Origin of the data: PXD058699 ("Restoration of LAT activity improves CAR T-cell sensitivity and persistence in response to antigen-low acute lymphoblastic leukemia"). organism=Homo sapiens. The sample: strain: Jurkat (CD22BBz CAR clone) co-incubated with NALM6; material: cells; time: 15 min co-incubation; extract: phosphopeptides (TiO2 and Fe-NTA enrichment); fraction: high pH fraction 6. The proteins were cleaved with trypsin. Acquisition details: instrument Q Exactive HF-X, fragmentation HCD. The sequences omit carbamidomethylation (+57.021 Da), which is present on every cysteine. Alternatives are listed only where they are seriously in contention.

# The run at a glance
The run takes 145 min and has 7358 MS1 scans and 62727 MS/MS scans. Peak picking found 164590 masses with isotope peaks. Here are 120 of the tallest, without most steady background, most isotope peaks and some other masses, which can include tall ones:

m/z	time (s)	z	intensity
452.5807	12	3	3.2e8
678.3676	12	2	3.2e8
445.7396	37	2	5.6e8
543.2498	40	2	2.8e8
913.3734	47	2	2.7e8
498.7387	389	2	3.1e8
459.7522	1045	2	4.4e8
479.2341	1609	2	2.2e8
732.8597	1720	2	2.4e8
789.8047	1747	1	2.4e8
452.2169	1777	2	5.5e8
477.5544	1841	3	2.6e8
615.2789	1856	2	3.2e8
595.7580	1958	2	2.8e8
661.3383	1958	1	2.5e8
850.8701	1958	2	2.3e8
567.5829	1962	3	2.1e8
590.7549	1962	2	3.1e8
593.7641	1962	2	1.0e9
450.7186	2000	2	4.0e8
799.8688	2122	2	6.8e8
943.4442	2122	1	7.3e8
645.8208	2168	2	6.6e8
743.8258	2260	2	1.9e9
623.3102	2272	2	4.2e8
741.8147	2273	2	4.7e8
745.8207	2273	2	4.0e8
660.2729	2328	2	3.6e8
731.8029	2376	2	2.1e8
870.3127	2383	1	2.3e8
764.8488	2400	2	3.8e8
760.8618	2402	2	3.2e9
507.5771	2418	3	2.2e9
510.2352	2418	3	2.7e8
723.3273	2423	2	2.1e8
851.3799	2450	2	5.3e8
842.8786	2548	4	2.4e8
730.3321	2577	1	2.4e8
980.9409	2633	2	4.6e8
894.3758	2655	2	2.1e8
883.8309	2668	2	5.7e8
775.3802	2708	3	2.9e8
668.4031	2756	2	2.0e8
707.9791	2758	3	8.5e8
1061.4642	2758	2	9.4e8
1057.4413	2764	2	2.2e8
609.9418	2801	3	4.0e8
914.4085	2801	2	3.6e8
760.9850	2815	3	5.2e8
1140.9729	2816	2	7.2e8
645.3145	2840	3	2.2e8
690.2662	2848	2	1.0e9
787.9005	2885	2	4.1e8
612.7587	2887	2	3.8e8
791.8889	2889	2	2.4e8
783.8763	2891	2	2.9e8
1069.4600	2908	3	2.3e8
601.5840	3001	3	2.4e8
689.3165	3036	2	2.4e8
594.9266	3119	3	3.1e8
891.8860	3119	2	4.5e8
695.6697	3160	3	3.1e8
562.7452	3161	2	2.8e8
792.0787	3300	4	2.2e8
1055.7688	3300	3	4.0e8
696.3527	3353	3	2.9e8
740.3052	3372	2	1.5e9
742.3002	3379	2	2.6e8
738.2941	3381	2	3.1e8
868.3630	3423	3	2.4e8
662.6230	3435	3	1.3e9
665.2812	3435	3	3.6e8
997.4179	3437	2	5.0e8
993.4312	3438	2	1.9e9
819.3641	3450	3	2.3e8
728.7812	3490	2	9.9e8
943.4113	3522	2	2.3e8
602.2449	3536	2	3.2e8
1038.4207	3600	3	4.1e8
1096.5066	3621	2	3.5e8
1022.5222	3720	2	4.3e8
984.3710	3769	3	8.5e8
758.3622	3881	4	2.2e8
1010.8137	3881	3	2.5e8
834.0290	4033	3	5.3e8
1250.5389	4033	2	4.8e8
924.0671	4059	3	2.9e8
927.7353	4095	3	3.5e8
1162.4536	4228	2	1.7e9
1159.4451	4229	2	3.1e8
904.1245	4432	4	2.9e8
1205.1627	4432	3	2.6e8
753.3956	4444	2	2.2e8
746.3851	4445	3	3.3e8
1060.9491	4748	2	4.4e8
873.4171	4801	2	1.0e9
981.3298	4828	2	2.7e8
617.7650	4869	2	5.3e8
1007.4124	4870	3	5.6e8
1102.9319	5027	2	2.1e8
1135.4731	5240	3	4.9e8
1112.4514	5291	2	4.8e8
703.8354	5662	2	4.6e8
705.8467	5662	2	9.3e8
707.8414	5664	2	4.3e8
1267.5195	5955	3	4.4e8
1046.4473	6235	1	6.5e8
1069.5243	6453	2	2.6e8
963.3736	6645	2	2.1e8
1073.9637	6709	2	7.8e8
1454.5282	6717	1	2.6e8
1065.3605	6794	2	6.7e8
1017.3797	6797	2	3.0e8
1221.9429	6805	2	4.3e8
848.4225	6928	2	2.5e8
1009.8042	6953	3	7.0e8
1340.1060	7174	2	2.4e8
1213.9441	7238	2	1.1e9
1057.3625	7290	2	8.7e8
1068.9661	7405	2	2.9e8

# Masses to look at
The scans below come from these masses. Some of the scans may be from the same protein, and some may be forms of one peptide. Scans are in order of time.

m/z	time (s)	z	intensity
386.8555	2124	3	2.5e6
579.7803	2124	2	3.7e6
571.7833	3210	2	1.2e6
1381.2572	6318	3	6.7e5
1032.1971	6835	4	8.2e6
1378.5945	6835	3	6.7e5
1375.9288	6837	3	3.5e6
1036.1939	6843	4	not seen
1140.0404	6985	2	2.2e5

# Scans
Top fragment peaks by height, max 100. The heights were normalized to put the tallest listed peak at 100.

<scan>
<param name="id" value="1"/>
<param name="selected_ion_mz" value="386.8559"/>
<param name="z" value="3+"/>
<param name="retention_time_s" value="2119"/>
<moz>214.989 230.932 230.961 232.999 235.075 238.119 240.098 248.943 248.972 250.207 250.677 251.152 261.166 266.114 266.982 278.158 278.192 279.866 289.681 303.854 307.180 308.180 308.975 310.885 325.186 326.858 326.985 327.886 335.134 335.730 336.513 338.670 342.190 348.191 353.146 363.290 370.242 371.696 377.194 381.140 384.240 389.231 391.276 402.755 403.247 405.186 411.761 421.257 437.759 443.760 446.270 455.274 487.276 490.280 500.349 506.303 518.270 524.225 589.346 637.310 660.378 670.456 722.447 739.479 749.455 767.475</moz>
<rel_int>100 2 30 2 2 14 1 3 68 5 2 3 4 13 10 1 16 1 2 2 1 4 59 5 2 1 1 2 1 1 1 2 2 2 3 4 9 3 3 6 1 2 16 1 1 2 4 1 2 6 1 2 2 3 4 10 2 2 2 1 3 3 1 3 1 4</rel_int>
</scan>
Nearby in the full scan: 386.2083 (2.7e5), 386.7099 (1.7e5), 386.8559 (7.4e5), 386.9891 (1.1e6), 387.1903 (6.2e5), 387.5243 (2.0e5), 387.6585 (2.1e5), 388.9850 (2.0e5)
Likeliest peptide: SSM(+15.99)S(+79.97)GLHLVK(+4.03) (prob. 0.90)
Explained peaks:
- y7-H3PO4++, 370.242
- y8-H3PO4++, 443.760
- y2, 250.207
- y3, 363.290
- y4, 500.349
- y7-H3PO4, 739.479
- y6, 670.456
- y4++, 250.677
- y9-H3PO4++, 487.276
- y6++, 335.730

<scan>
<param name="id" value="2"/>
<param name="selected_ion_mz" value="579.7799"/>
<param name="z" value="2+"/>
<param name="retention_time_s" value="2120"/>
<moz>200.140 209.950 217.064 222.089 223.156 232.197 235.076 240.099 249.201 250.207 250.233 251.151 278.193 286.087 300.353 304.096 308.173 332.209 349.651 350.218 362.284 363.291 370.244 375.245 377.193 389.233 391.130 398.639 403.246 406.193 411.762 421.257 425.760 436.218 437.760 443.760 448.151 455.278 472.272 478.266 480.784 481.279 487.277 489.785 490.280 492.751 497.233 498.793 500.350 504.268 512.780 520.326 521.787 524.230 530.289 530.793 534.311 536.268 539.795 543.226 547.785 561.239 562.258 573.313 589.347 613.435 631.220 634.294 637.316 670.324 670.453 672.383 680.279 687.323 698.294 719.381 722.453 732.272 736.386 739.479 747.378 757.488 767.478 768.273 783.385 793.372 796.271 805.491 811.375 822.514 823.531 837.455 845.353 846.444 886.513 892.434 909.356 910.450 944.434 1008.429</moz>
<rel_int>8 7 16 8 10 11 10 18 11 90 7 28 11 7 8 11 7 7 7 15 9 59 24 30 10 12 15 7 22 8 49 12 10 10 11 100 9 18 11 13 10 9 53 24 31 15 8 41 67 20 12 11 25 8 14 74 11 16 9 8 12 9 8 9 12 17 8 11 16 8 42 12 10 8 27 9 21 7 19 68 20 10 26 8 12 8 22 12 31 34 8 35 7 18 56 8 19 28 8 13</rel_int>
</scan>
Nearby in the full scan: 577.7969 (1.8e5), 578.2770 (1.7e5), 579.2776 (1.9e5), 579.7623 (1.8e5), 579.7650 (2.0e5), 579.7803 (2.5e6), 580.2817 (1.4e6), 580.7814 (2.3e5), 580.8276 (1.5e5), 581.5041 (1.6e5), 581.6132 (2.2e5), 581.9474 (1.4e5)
Same neutral mass as scan 1, in a different charge state and at about the same time. The peaks in common include scan 1's y2, y3, y4 and y6.
Likeliest peptide: SSM(+15.99)S(+79.97)GLHLVK(+4.03) (prob. 0.99)
Explained peaks:
- y8-H3PO4++, 443.760
- y2, 250.207
- prec-H3PO4++, 530.793
- y7-H3PO4, 739.479
- y4, 500.350
- y3, 363.291
- y8-H3PO4, 886.513
- y9-H3PO4++, 487.277
- y6, 670.453
- y7, 837.455
- b8-H3PO4, 811.375
- b9-H3PO4, 910.450
- LH internal, 251.151
- b7-H3PO4, 698.294
- y7-H3PO4++, 370.244
- b7, 796.271
- y9-CH4SO++, 504.268
- b8, 909.356
- y5, 613.435
- SM(+15.99)-H2O internal, 217.064
- y9++, 536.268
- y8++, 492.751
- b4-H3PO4, 391.130
- HLV internal, 350.218
- b9, 1008.429
- prec-CH4SO++, 547.785
- GLHL internal, 421.257
- b3-H2O, 304.096
- y2-H2O, 232.197
- SM(+15.99) internal, 235.076
- LH-CO internal, 223.156
- b6-H3PO4, 561.239
- b5-H3PO4, 448.151
- a7, 768.273
- b8-H3PO4++, 406.193
- b7++, 398.639
- b7-CH4SO, 732.272
- GLH internal, 308.173
- b8-CH4SO, 845.353
- b7-H3PO4++, 349.651

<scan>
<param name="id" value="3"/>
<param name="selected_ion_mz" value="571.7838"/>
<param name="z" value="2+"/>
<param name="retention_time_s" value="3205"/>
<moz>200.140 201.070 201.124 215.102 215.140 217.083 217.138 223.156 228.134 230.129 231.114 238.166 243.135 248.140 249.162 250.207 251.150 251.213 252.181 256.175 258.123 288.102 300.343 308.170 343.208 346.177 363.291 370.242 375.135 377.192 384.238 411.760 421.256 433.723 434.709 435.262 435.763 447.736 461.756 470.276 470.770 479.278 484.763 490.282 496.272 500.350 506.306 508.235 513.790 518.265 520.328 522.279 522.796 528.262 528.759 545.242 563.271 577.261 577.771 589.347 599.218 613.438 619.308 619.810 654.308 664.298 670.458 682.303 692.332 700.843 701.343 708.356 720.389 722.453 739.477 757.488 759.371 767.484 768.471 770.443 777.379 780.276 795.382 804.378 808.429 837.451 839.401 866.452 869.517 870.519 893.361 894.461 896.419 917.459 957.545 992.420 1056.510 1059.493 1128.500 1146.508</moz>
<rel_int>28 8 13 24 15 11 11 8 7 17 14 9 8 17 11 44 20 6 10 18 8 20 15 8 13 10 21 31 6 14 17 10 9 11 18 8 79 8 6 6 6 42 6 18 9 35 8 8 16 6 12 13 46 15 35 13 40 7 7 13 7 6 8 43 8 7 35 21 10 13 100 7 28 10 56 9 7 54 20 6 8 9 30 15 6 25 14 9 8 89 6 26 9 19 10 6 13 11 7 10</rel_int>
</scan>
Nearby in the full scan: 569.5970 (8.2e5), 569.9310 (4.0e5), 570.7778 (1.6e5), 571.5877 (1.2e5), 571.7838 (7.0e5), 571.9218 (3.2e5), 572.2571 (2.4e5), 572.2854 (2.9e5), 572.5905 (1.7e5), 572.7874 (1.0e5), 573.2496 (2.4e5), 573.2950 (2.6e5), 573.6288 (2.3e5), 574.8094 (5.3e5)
Against scan 2, this peptide measures about 15.99 Da lighter. The peaks in common include that scan's y2, y3, y4, y5, y6 and y7. Shifted by that mass, divided by the ion's charge: scan 2's b7 to 780.276, b8 to 893.361, b9 to 992.420, y9++ to 528.262.
Likeliest peptide: SSMS(+79.97)GLHLVK(+4.03) (prob. 0.99)
Explained peaks:
- y8-H3PO4, 870.519
- y8-H3PO4++, 435.763
- y7-H3PO4, 739.477
- prec-H3PO4++, 522.796
- y2, 250.207
- y9-H3PO4++, 479.278
- prec-NH3++, 563.271
- y6, 670.458
- y4, 500.350
- y7-H3PO4++, 370.242
- b8-H3PO4, 795.382
- b9-H3PO4, 894.461
- y7, 837.451
- y3, 363.291
- b7-H3PO4, 682.303
- LH internal, 251.150
- b3-H2O, 288.102
- y9++, 528.262
- b6-H3PO4, 545.242
- y9-H3PO4, 957.545
- GLHL internal, 421.256
- b7, 780.276
- LH-CO internal, 223.156
- GLH internal, 308.170
- b9-H3PO4++, 447.736
- b8, 893.361
- y5, 613.438
- b9, 992.420
- b4-H3PO4, 375.135

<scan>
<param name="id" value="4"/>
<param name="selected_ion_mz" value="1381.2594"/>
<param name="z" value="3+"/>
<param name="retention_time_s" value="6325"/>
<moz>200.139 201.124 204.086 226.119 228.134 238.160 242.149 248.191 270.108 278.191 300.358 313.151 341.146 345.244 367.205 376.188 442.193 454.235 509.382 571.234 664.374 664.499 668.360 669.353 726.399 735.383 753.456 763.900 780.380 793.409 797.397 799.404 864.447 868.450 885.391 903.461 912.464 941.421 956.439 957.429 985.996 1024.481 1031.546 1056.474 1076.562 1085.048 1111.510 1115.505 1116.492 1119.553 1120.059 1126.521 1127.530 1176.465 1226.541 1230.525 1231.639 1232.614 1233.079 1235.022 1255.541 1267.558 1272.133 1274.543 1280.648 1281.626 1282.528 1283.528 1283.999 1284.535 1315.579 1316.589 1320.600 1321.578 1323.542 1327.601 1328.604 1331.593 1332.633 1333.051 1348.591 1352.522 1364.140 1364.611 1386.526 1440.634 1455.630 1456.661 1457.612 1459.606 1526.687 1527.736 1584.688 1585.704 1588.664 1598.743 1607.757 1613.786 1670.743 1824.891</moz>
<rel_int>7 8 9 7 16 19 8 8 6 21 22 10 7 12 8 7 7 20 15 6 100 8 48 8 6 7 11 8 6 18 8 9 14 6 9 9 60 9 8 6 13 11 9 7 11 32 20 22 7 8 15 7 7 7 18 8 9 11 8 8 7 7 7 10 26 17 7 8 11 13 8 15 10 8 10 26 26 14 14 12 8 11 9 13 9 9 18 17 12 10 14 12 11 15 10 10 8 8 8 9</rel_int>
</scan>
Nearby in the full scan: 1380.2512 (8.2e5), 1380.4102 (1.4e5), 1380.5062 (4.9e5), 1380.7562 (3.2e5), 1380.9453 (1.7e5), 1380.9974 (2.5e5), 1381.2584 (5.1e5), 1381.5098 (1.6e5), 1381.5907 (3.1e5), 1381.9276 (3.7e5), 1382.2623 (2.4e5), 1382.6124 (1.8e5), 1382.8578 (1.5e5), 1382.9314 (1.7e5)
Likeliest peptide: IFDEVM(+15.99)GCFSDS(+79.97)PPQS(+79.97)PTFPEAGHTSLYDEDK(+4.03)VPR(+6.02) (prob. 0.85); or other (prob. 0.15)
Explained peaks:
- y16++, 912.464
- y19++, 1085.048
- y23-H3PO4++, 1280.648
- y2, 278.191
- y20-H3PO4++ iso1, 1120.059
- y4, 509.382
- y17++, 985.996
- y6, 753.456
- b28-H3PO4++, 1588.664
- y23-H2O++, 1320.600
- y10, 1231.639
- y8, 1031.546
- y14++, 799.404
- y24-H3PO4++, 1364.140
- b12-H3PO4, 1386.526
- y16-H2O++, 903.461
- y20-H3PO4++, 1119.553
- prec-H3PO4+++, 1348.591
- y13++, 763.900
- b3, 376.188
- y12++, 735.383

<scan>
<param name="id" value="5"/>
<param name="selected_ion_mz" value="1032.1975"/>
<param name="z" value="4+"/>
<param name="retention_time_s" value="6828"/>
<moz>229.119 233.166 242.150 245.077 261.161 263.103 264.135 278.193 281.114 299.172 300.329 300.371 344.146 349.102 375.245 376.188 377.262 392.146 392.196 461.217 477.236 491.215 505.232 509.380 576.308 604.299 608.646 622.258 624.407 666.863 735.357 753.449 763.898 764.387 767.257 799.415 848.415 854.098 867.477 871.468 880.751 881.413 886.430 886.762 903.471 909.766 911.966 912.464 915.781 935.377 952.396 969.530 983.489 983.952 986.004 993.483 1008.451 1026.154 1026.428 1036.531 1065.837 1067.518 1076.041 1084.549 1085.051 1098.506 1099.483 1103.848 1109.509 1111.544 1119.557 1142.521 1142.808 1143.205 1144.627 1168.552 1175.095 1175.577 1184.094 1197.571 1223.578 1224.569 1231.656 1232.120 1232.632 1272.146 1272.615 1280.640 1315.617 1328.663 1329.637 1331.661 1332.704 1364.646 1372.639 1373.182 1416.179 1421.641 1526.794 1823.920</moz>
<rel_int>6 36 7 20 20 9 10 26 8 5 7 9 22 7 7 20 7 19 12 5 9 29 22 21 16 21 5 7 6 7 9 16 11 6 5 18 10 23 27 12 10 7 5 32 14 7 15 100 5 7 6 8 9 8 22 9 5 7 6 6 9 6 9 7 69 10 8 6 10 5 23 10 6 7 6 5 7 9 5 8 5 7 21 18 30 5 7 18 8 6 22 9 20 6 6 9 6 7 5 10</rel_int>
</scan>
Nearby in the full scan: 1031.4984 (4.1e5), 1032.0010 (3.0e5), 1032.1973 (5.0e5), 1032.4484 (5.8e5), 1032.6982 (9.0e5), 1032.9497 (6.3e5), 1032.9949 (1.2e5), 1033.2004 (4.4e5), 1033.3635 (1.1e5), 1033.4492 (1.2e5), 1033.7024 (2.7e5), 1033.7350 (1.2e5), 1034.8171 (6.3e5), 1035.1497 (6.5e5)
Against scan 4, the neutral mass is about 16.00 Da lighter. Recurring here: scan 4's y4, y6, y10, y13++, y14++, y16++, y17++ and y19++.
Likeliest peptide: IFDEVMGCFSDS(+79.97)PPQS(+79.97)PTFPEAGHTSLYDEDK(+4.03)VPR(+6.02) (prob. 0.85); or IFDEVMGCFS(+79.97)DSPPQS(+79.97)PTFPEAGHTSLYDEDK(+4.03)VPR(+6.02) (prob. 0.15)
The fragments leave the site open.
Explained peaks for the first candidate:
- y16++, 912.464
- y19++, 1085.051
- a2, 233.166
- y23+++, 886.762
- y22-H3PO4++ iso1, 1232.632
- FDEV internal, 491.215
- y2, 278.193
- y20-H3PO4++, 1119.557
- DEV internal, 344.146
- y23++, 1329.637
- b4, 505.232
- y17++, 986.004
- y4, 509.380
- b5, 604.299
- y10, 1231.656
- b3, 376.188
- y11, 1332.704
- DE internal, 245.077
- b2, 261.161
- FDE internal, 392.146
- y23-H3PO4++, 1280.640
- y14++, 799.415
- y22-H3PO4++, 1232.120
- y6, 753.449
- a5, 576.308
- y16-H2O++, 903.471
- y13++, 763.898
- y16, 1823.920
- FD internal, 263.103
- y19-H2O++, 1076.041
- a4, 477.236
- MGC internal, 349.102
- y11++, 666.863
- y3, 377.262
- y25-H3PO4++, 1421.641
- y18++, 1036.531
- b8, 952.396
- EV internal, 229.119
- y5, 624.407
- y9, 1144.627
- y21-H2O++, 1223.578
- y20++, 1168.552
- y16+++, 608.646
- y13, 1526.794

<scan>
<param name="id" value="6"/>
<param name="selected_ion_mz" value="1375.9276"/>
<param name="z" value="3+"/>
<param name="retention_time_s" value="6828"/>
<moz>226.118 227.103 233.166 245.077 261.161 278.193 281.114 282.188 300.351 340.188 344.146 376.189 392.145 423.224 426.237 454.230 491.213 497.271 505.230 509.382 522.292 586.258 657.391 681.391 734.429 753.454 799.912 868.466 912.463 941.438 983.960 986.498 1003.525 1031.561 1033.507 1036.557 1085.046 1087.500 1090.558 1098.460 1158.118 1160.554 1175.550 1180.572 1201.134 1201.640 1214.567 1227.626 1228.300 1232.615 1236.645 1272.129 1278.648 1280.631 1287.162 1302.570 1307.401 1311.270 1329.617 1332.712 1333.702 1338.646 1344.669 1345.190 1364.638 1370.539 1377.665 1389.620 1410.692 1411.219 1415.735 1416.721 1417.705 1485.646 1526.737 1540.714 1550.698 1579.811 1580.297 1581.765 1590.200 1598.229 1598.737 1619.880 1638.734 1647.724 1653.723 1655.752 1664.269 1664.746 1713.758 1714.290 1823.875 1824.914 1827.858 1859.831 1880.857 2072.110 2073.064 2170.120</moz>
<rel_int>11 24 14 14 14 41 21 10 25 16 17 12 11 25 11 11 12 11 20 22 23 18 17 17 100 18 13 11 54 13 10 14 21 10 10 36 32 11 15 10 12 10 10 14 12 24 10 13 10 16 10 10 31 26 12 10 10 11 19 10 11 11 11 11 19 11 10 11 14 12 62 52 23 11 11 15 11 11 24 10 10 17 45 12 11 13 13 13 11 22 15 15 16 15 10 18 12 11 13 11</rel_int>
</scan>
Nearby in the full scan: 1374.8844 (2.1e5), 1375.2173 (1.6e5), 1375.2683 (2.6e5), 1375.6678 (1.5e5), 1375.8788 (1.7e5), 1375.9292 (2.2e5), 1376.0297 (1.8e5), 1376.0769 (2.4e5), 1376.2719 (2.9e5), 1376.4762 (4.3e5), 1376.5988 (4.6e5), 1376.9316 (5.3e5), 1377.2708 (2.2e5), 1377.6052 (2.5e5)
The same neutral mass as scan 5, in a different charge state and at about the same time. Shared peaks include that scan's b4, y2, y4, y6, y11, y16++, y19++ and y23++.
Likeliest peptide: IFDEVMGCFSDS(+79.97)PPQS(+79.97)PTFPEAGHTSLYDEDK(+4.03)VPR(+6.02) (prob. 0.70); or IFDEVMGCFS(+79.97)DSPPQS(+79.97)PTFPEAGHTSLYDEDK(+4.03)VPR(+6.02) (prob. 0.20)
The fragments leave the site open.
Explained peaks for the first candidate:
- y16++, 912.463
- y2, 278.193
- y19++, 1085.046
- y23-H3PO4++, 1280.631
- y4, 509.382
- b4, 505.230
- y23++, 1329.617
- y6, 753.454
- b2, 261.161
- a2, 233.166
- b3, 376.189
- y7, 868.466
- b12-H3PO4, 1370.539
- y14-H2O, 1579.811
- y7-NH3++, 426.237
- y11, 1332.712

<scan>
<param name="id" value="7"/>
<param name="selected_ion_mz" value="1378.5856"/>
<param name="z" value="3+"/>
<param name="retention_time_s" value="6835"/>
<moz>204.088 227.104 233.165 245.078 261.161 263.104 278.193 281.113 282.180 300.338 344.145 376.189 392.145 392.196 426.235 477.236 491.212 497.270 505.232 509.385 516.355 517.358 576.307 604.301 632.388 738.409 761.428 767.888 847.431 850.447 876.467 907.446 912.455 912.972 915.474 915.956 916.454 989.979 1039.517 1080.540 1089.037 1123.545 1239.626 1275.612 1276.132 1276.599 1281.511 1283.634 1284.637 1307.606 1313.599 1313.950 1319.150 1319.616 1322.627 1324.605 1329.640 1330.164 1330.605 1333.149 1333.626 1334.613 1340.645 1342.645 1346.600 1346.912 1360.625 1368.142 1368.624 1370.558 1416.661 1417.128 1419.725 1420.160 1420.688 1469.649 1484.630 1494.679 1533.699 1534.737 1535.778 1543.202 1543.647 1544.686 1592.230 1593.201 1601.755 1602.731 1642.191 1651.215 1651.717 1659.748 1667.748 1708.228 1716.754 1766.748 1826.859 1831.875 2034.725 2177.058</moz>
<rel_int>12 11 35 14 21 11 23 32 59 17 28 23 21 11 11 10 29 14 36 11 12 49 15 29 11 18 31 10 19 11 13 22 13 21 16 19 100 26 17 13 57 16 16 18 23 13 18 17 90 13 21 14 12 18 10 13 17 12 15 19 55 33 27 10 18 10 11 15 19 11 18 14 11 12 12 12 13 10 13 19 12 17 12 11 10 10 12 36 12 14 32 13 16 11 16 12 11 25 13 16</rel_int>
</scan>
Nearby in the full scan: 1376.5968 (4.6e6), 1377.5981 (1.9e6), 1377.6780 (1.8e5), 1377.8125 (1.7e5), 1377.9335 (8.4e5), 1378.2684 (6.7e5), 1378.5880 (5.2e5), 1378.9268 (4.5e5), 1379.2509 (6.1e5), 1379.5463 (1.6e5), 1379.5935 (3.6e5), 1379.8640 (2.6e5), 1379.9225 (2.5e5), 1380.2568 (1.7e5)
Likeliest peptide: IFDEVM(+15.99)GCFS(+79.97)DS(+79.97)PPQSPTFPEAGHTSLYDEDKVPR picked at isotope +2 (prob. 0.80); or IFDEVM(+15.99)GCFS(+79.97)DSPPQS(+79.97)PTFPEAGHTSLYDEDKVPR picked at isotope +2 (prob. 0.05); or other (prob. 0.15)
The fragments leave the site open.
Explained peaks for the first candidate:
- y23++, 1284.637
- b4, 505.232
- a2, 233.165
- b5, 604.301
- b3, 376.189
- y16++, 907.446
- b2, 261.161
- y20++, 1123.545
- y24++, 1368.142
- a5, 576.307
- y25-NH3++, 1417.128
- y27-H3PO4++, 1533.699
- y24-H3PO4++, 1319.150
- a4, 477.236

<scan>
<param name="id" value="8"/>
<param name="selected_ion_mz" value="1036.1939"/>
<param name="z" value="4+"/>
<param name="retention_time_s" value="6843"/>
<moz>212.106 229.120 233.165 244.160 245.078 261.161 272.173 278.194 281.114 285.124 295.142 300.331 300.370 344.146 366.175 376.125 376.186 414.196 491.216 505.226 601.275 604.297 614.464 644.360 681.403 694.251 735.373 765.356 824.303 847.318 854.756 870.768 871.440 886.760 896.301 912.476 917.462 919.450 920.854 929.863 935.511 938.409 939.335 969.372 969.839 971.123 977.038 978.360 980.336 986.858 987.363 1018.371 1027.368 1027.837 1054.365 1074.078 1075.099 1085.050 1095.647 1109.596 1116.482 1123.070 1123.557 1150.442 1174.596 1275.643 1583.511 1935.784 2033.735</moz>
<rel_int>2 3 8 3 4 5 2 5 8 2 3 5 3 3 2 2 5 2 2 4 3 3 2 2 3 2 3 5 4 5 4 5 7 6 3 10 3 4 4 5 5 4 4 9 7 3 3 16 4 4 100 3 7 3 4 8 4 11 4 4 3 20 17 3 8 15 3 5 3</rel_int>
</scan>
Same neutral mass as scan 4, at another charge, but 9 min later. Recurring here: scan 4's b3, y2, y12++, y16++ and y19++.
Likeliest peptide: IFDEVM(+15.99)GCFSDS(+79.97)PPQS(+79.97)PTFPEAGHTSLYDEDK(+4.03)VPR(+6.02) (prob. 0.55); or IFDEVM(+15.99)GCFS(+79.97)DSPPQS(+79.97)PTFPEAGHTSLYDEDK(+4.03)VPR(+6.02) (prob. 0.15); or IFDEVM(+15.99)GCFS(+79.97)DS(+79.97)PPQSPTFPEAGHTSLYDEDK(+4.03)VPR(+6.02) (prob. 0.15); or other (prob. 0.15)
The fragments leave the site open.
Explained peaks for the first candidate:
- y19++, 1085.050
- y16++, 912.476
- a2, 233.165
- y23+++, 886.760
- b2, 261.161
- b3, 376.186
- y2, 278.194
- b4, 505.226
- y12++, 735.373
- b5, 604.297

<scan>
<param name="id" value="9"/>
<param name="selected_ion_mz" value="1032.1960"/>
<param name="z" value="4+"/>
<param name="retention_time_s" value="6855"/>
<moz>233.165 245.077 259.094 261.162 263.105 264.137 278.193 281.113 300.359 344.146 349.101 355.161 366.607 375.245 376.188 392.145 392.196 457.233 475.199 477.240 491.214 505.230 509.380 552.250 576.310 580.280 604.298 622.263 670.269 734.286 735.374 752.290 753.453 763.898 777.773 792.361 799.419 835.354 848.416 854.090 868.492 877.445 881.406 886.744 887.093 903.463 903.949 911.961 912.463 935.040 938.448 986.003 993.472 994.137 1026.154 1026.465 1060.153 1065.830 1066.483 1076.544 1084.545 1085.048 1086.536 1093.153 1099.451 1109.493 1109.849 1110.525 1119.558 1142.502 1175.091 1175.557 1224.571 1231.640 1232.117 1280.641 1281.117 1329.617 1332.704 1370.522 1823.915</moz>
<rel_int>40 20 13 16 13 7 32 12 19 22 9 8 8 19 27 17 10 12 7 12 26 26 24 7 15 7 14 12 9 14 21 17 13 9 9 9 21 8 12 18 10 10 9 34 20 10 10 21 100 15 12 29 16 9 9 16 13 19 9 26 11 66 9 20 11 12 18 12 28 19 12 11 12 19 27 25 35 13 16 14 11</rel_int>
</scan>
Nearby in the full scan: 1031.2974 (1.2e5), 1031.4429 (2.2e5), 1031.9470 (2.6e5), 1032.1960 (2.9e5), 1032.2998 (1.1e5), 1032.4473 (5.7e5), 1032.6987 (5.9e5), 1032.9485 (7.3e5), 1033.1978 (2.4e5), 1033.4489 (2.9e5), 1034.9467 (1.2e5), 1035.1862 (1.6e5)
Same precursor as scan 5 and at about the same time. Shared peaks include scan 5's y13++, y14++, y16, y16++, y17++, y19++, y23++ and y23+++.
Likeliest peptide: IFDEVMGCFSDS(+79.97)PPQS(+79.97)PTFPEAGHTSLYDEDK(+4.03)VPR(+6.02) (prob. 0.75); or IFDEVMGCFS(+79.97)DSPPQS(+79.97)PTFPEAGHTSLYDEDK(+4.03)VPR(+6.02) (prob. 0.20)
The fragments leave the site open.
Explained peaks for the first candidate:
- y16++, 912.463
- y19++, 1085.048
- a2, 233.165
- y22++, 1281.117
- y23+++, 886.744
- y2, 278.193
- y17++, 986.003
- y20-H3PO4++, 1119.558
- b3, 376.188
- y22-H3PO4++, 1232.117
- FDEV internal, 491.214
- y19-NH3++, 1076.544
- b4, 505.230
- y23-H3PO4++, 1280.641
- y4, 509.380
- DEV internal, 344.146
- y12++, 735.374
- y14++, 799.419
- DE internal, 245.077
- y10, 1231.640
- FDE internal, 392.145
- y11, 1332.704
- b2, 261.162
- b12-H3PO4, 1370.522
- b5, 604.298
- y23++, 1329.617
- FD internal, 263.105
- y6, 753.453
- y16, 1823.915
- b9, 1099.451
- y7, 868.492
- y16-NH3++, 903.949
- y16-H2O++, 903.463
- y13++, 763.898
- MGC internal, 349.101
- b7, 792.361
- PEAG internal, 355.161

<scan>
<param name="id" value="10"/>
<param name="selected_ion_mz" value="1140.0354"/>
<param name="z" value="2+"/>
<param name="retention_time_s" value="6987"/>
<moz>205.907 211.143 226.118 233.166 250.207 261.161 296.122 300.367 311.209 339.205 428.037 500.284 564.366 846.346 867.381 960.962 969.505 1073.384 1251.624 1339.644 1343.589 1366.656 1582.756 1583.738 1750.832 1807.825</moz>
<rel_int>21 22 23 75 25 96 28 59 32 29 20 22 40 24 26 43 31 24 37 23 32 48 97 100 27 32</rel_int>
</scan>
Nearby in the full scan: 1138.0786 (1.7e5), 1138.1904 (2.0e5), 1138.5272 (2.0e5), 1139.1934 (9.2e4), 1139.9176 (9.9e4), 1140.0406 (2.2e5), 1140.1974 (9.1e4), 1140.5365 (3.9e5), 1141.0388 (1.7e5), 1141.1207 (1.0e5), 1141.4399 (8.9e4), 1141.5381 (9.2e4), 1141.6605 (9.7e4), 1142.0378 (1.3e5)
Likeliest peptide: FIIGS(+79.97)VSEDNSEDEISNLVK(+4.03) (prob. 0.85); or other (prob. 0.15)
Explained peaks:
- y14, 1582.756
- b2, 261.161
- a2, 233.166
- y12, 1366.656
- y18-H3PO4++, 960.962
- y5, 564.366
- y11, 1251.624
- y17-H3PO4, 1807.825
- y16-H3PO4, 1750.832
- y2, 250.207
- b5-H3PO4, 500.284

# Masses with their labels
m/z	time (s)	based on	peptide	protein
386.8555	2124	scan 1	SSM(+15.99)S(+79.97)GLHLVK(+4.03)	ACACA
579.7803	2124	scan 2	SSM(+15.99)S(+79.97)GLHLVK(+4.03)	ACACA
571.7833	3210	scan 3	SSMS(+79.97)GLHLVK(+4.03)	ACACA
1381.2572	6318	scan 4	IFDEVM(+15.99)GCFSDS(+79.97)PPQS(+79.97)PTFPEAGHTSLYDEDK(+4.03)VPR(+6.02)	ACACA
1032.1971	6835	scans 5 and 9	IFDEVMGCFSDS(+79.97)PPQS(+79.97)PTFPEAGHTSLYDEDK(+4.03)VPR(+6.02) (site uncertain)	ACACA
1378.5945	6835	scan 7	IFDEVM(+15.99)GCFS(+79.97)DS(+79.97)PPQSPTFPEAGHTSLYDEDKVPR picked at isotope +2 (site uncertain)	ACACA
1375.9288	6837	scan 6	IFDEVMGCFSDS(+79.97)PPQS(+79.97)PTFPEAGHTSLYDEDK(+4.03)VPR(+6.02) (site uncertain)	ACACA
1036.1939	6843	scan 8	IFDEVM(+15.99)GCFSDS(+79.97)PPQS(+79.97)PTFPEAGHTSLYDEDK(+4.03)VPR(+6.02) (uncertain)	ACACA, if the peptide is right
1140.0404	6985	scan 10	FIIGS(+79.97)VSEDNSEDEISNLVK(+4.03)	ACACA

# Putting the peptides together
- Scans 1, 2, 3, 4, 5, 6, 7, 9 and 10: 3 peptides of Acetyl-CoA carboxylase 1 (ACACA, Q13085). These scans cover residues 19-38, 77-86 and 1248-1282 of its 2346 residues. Scan 8 may belong here too.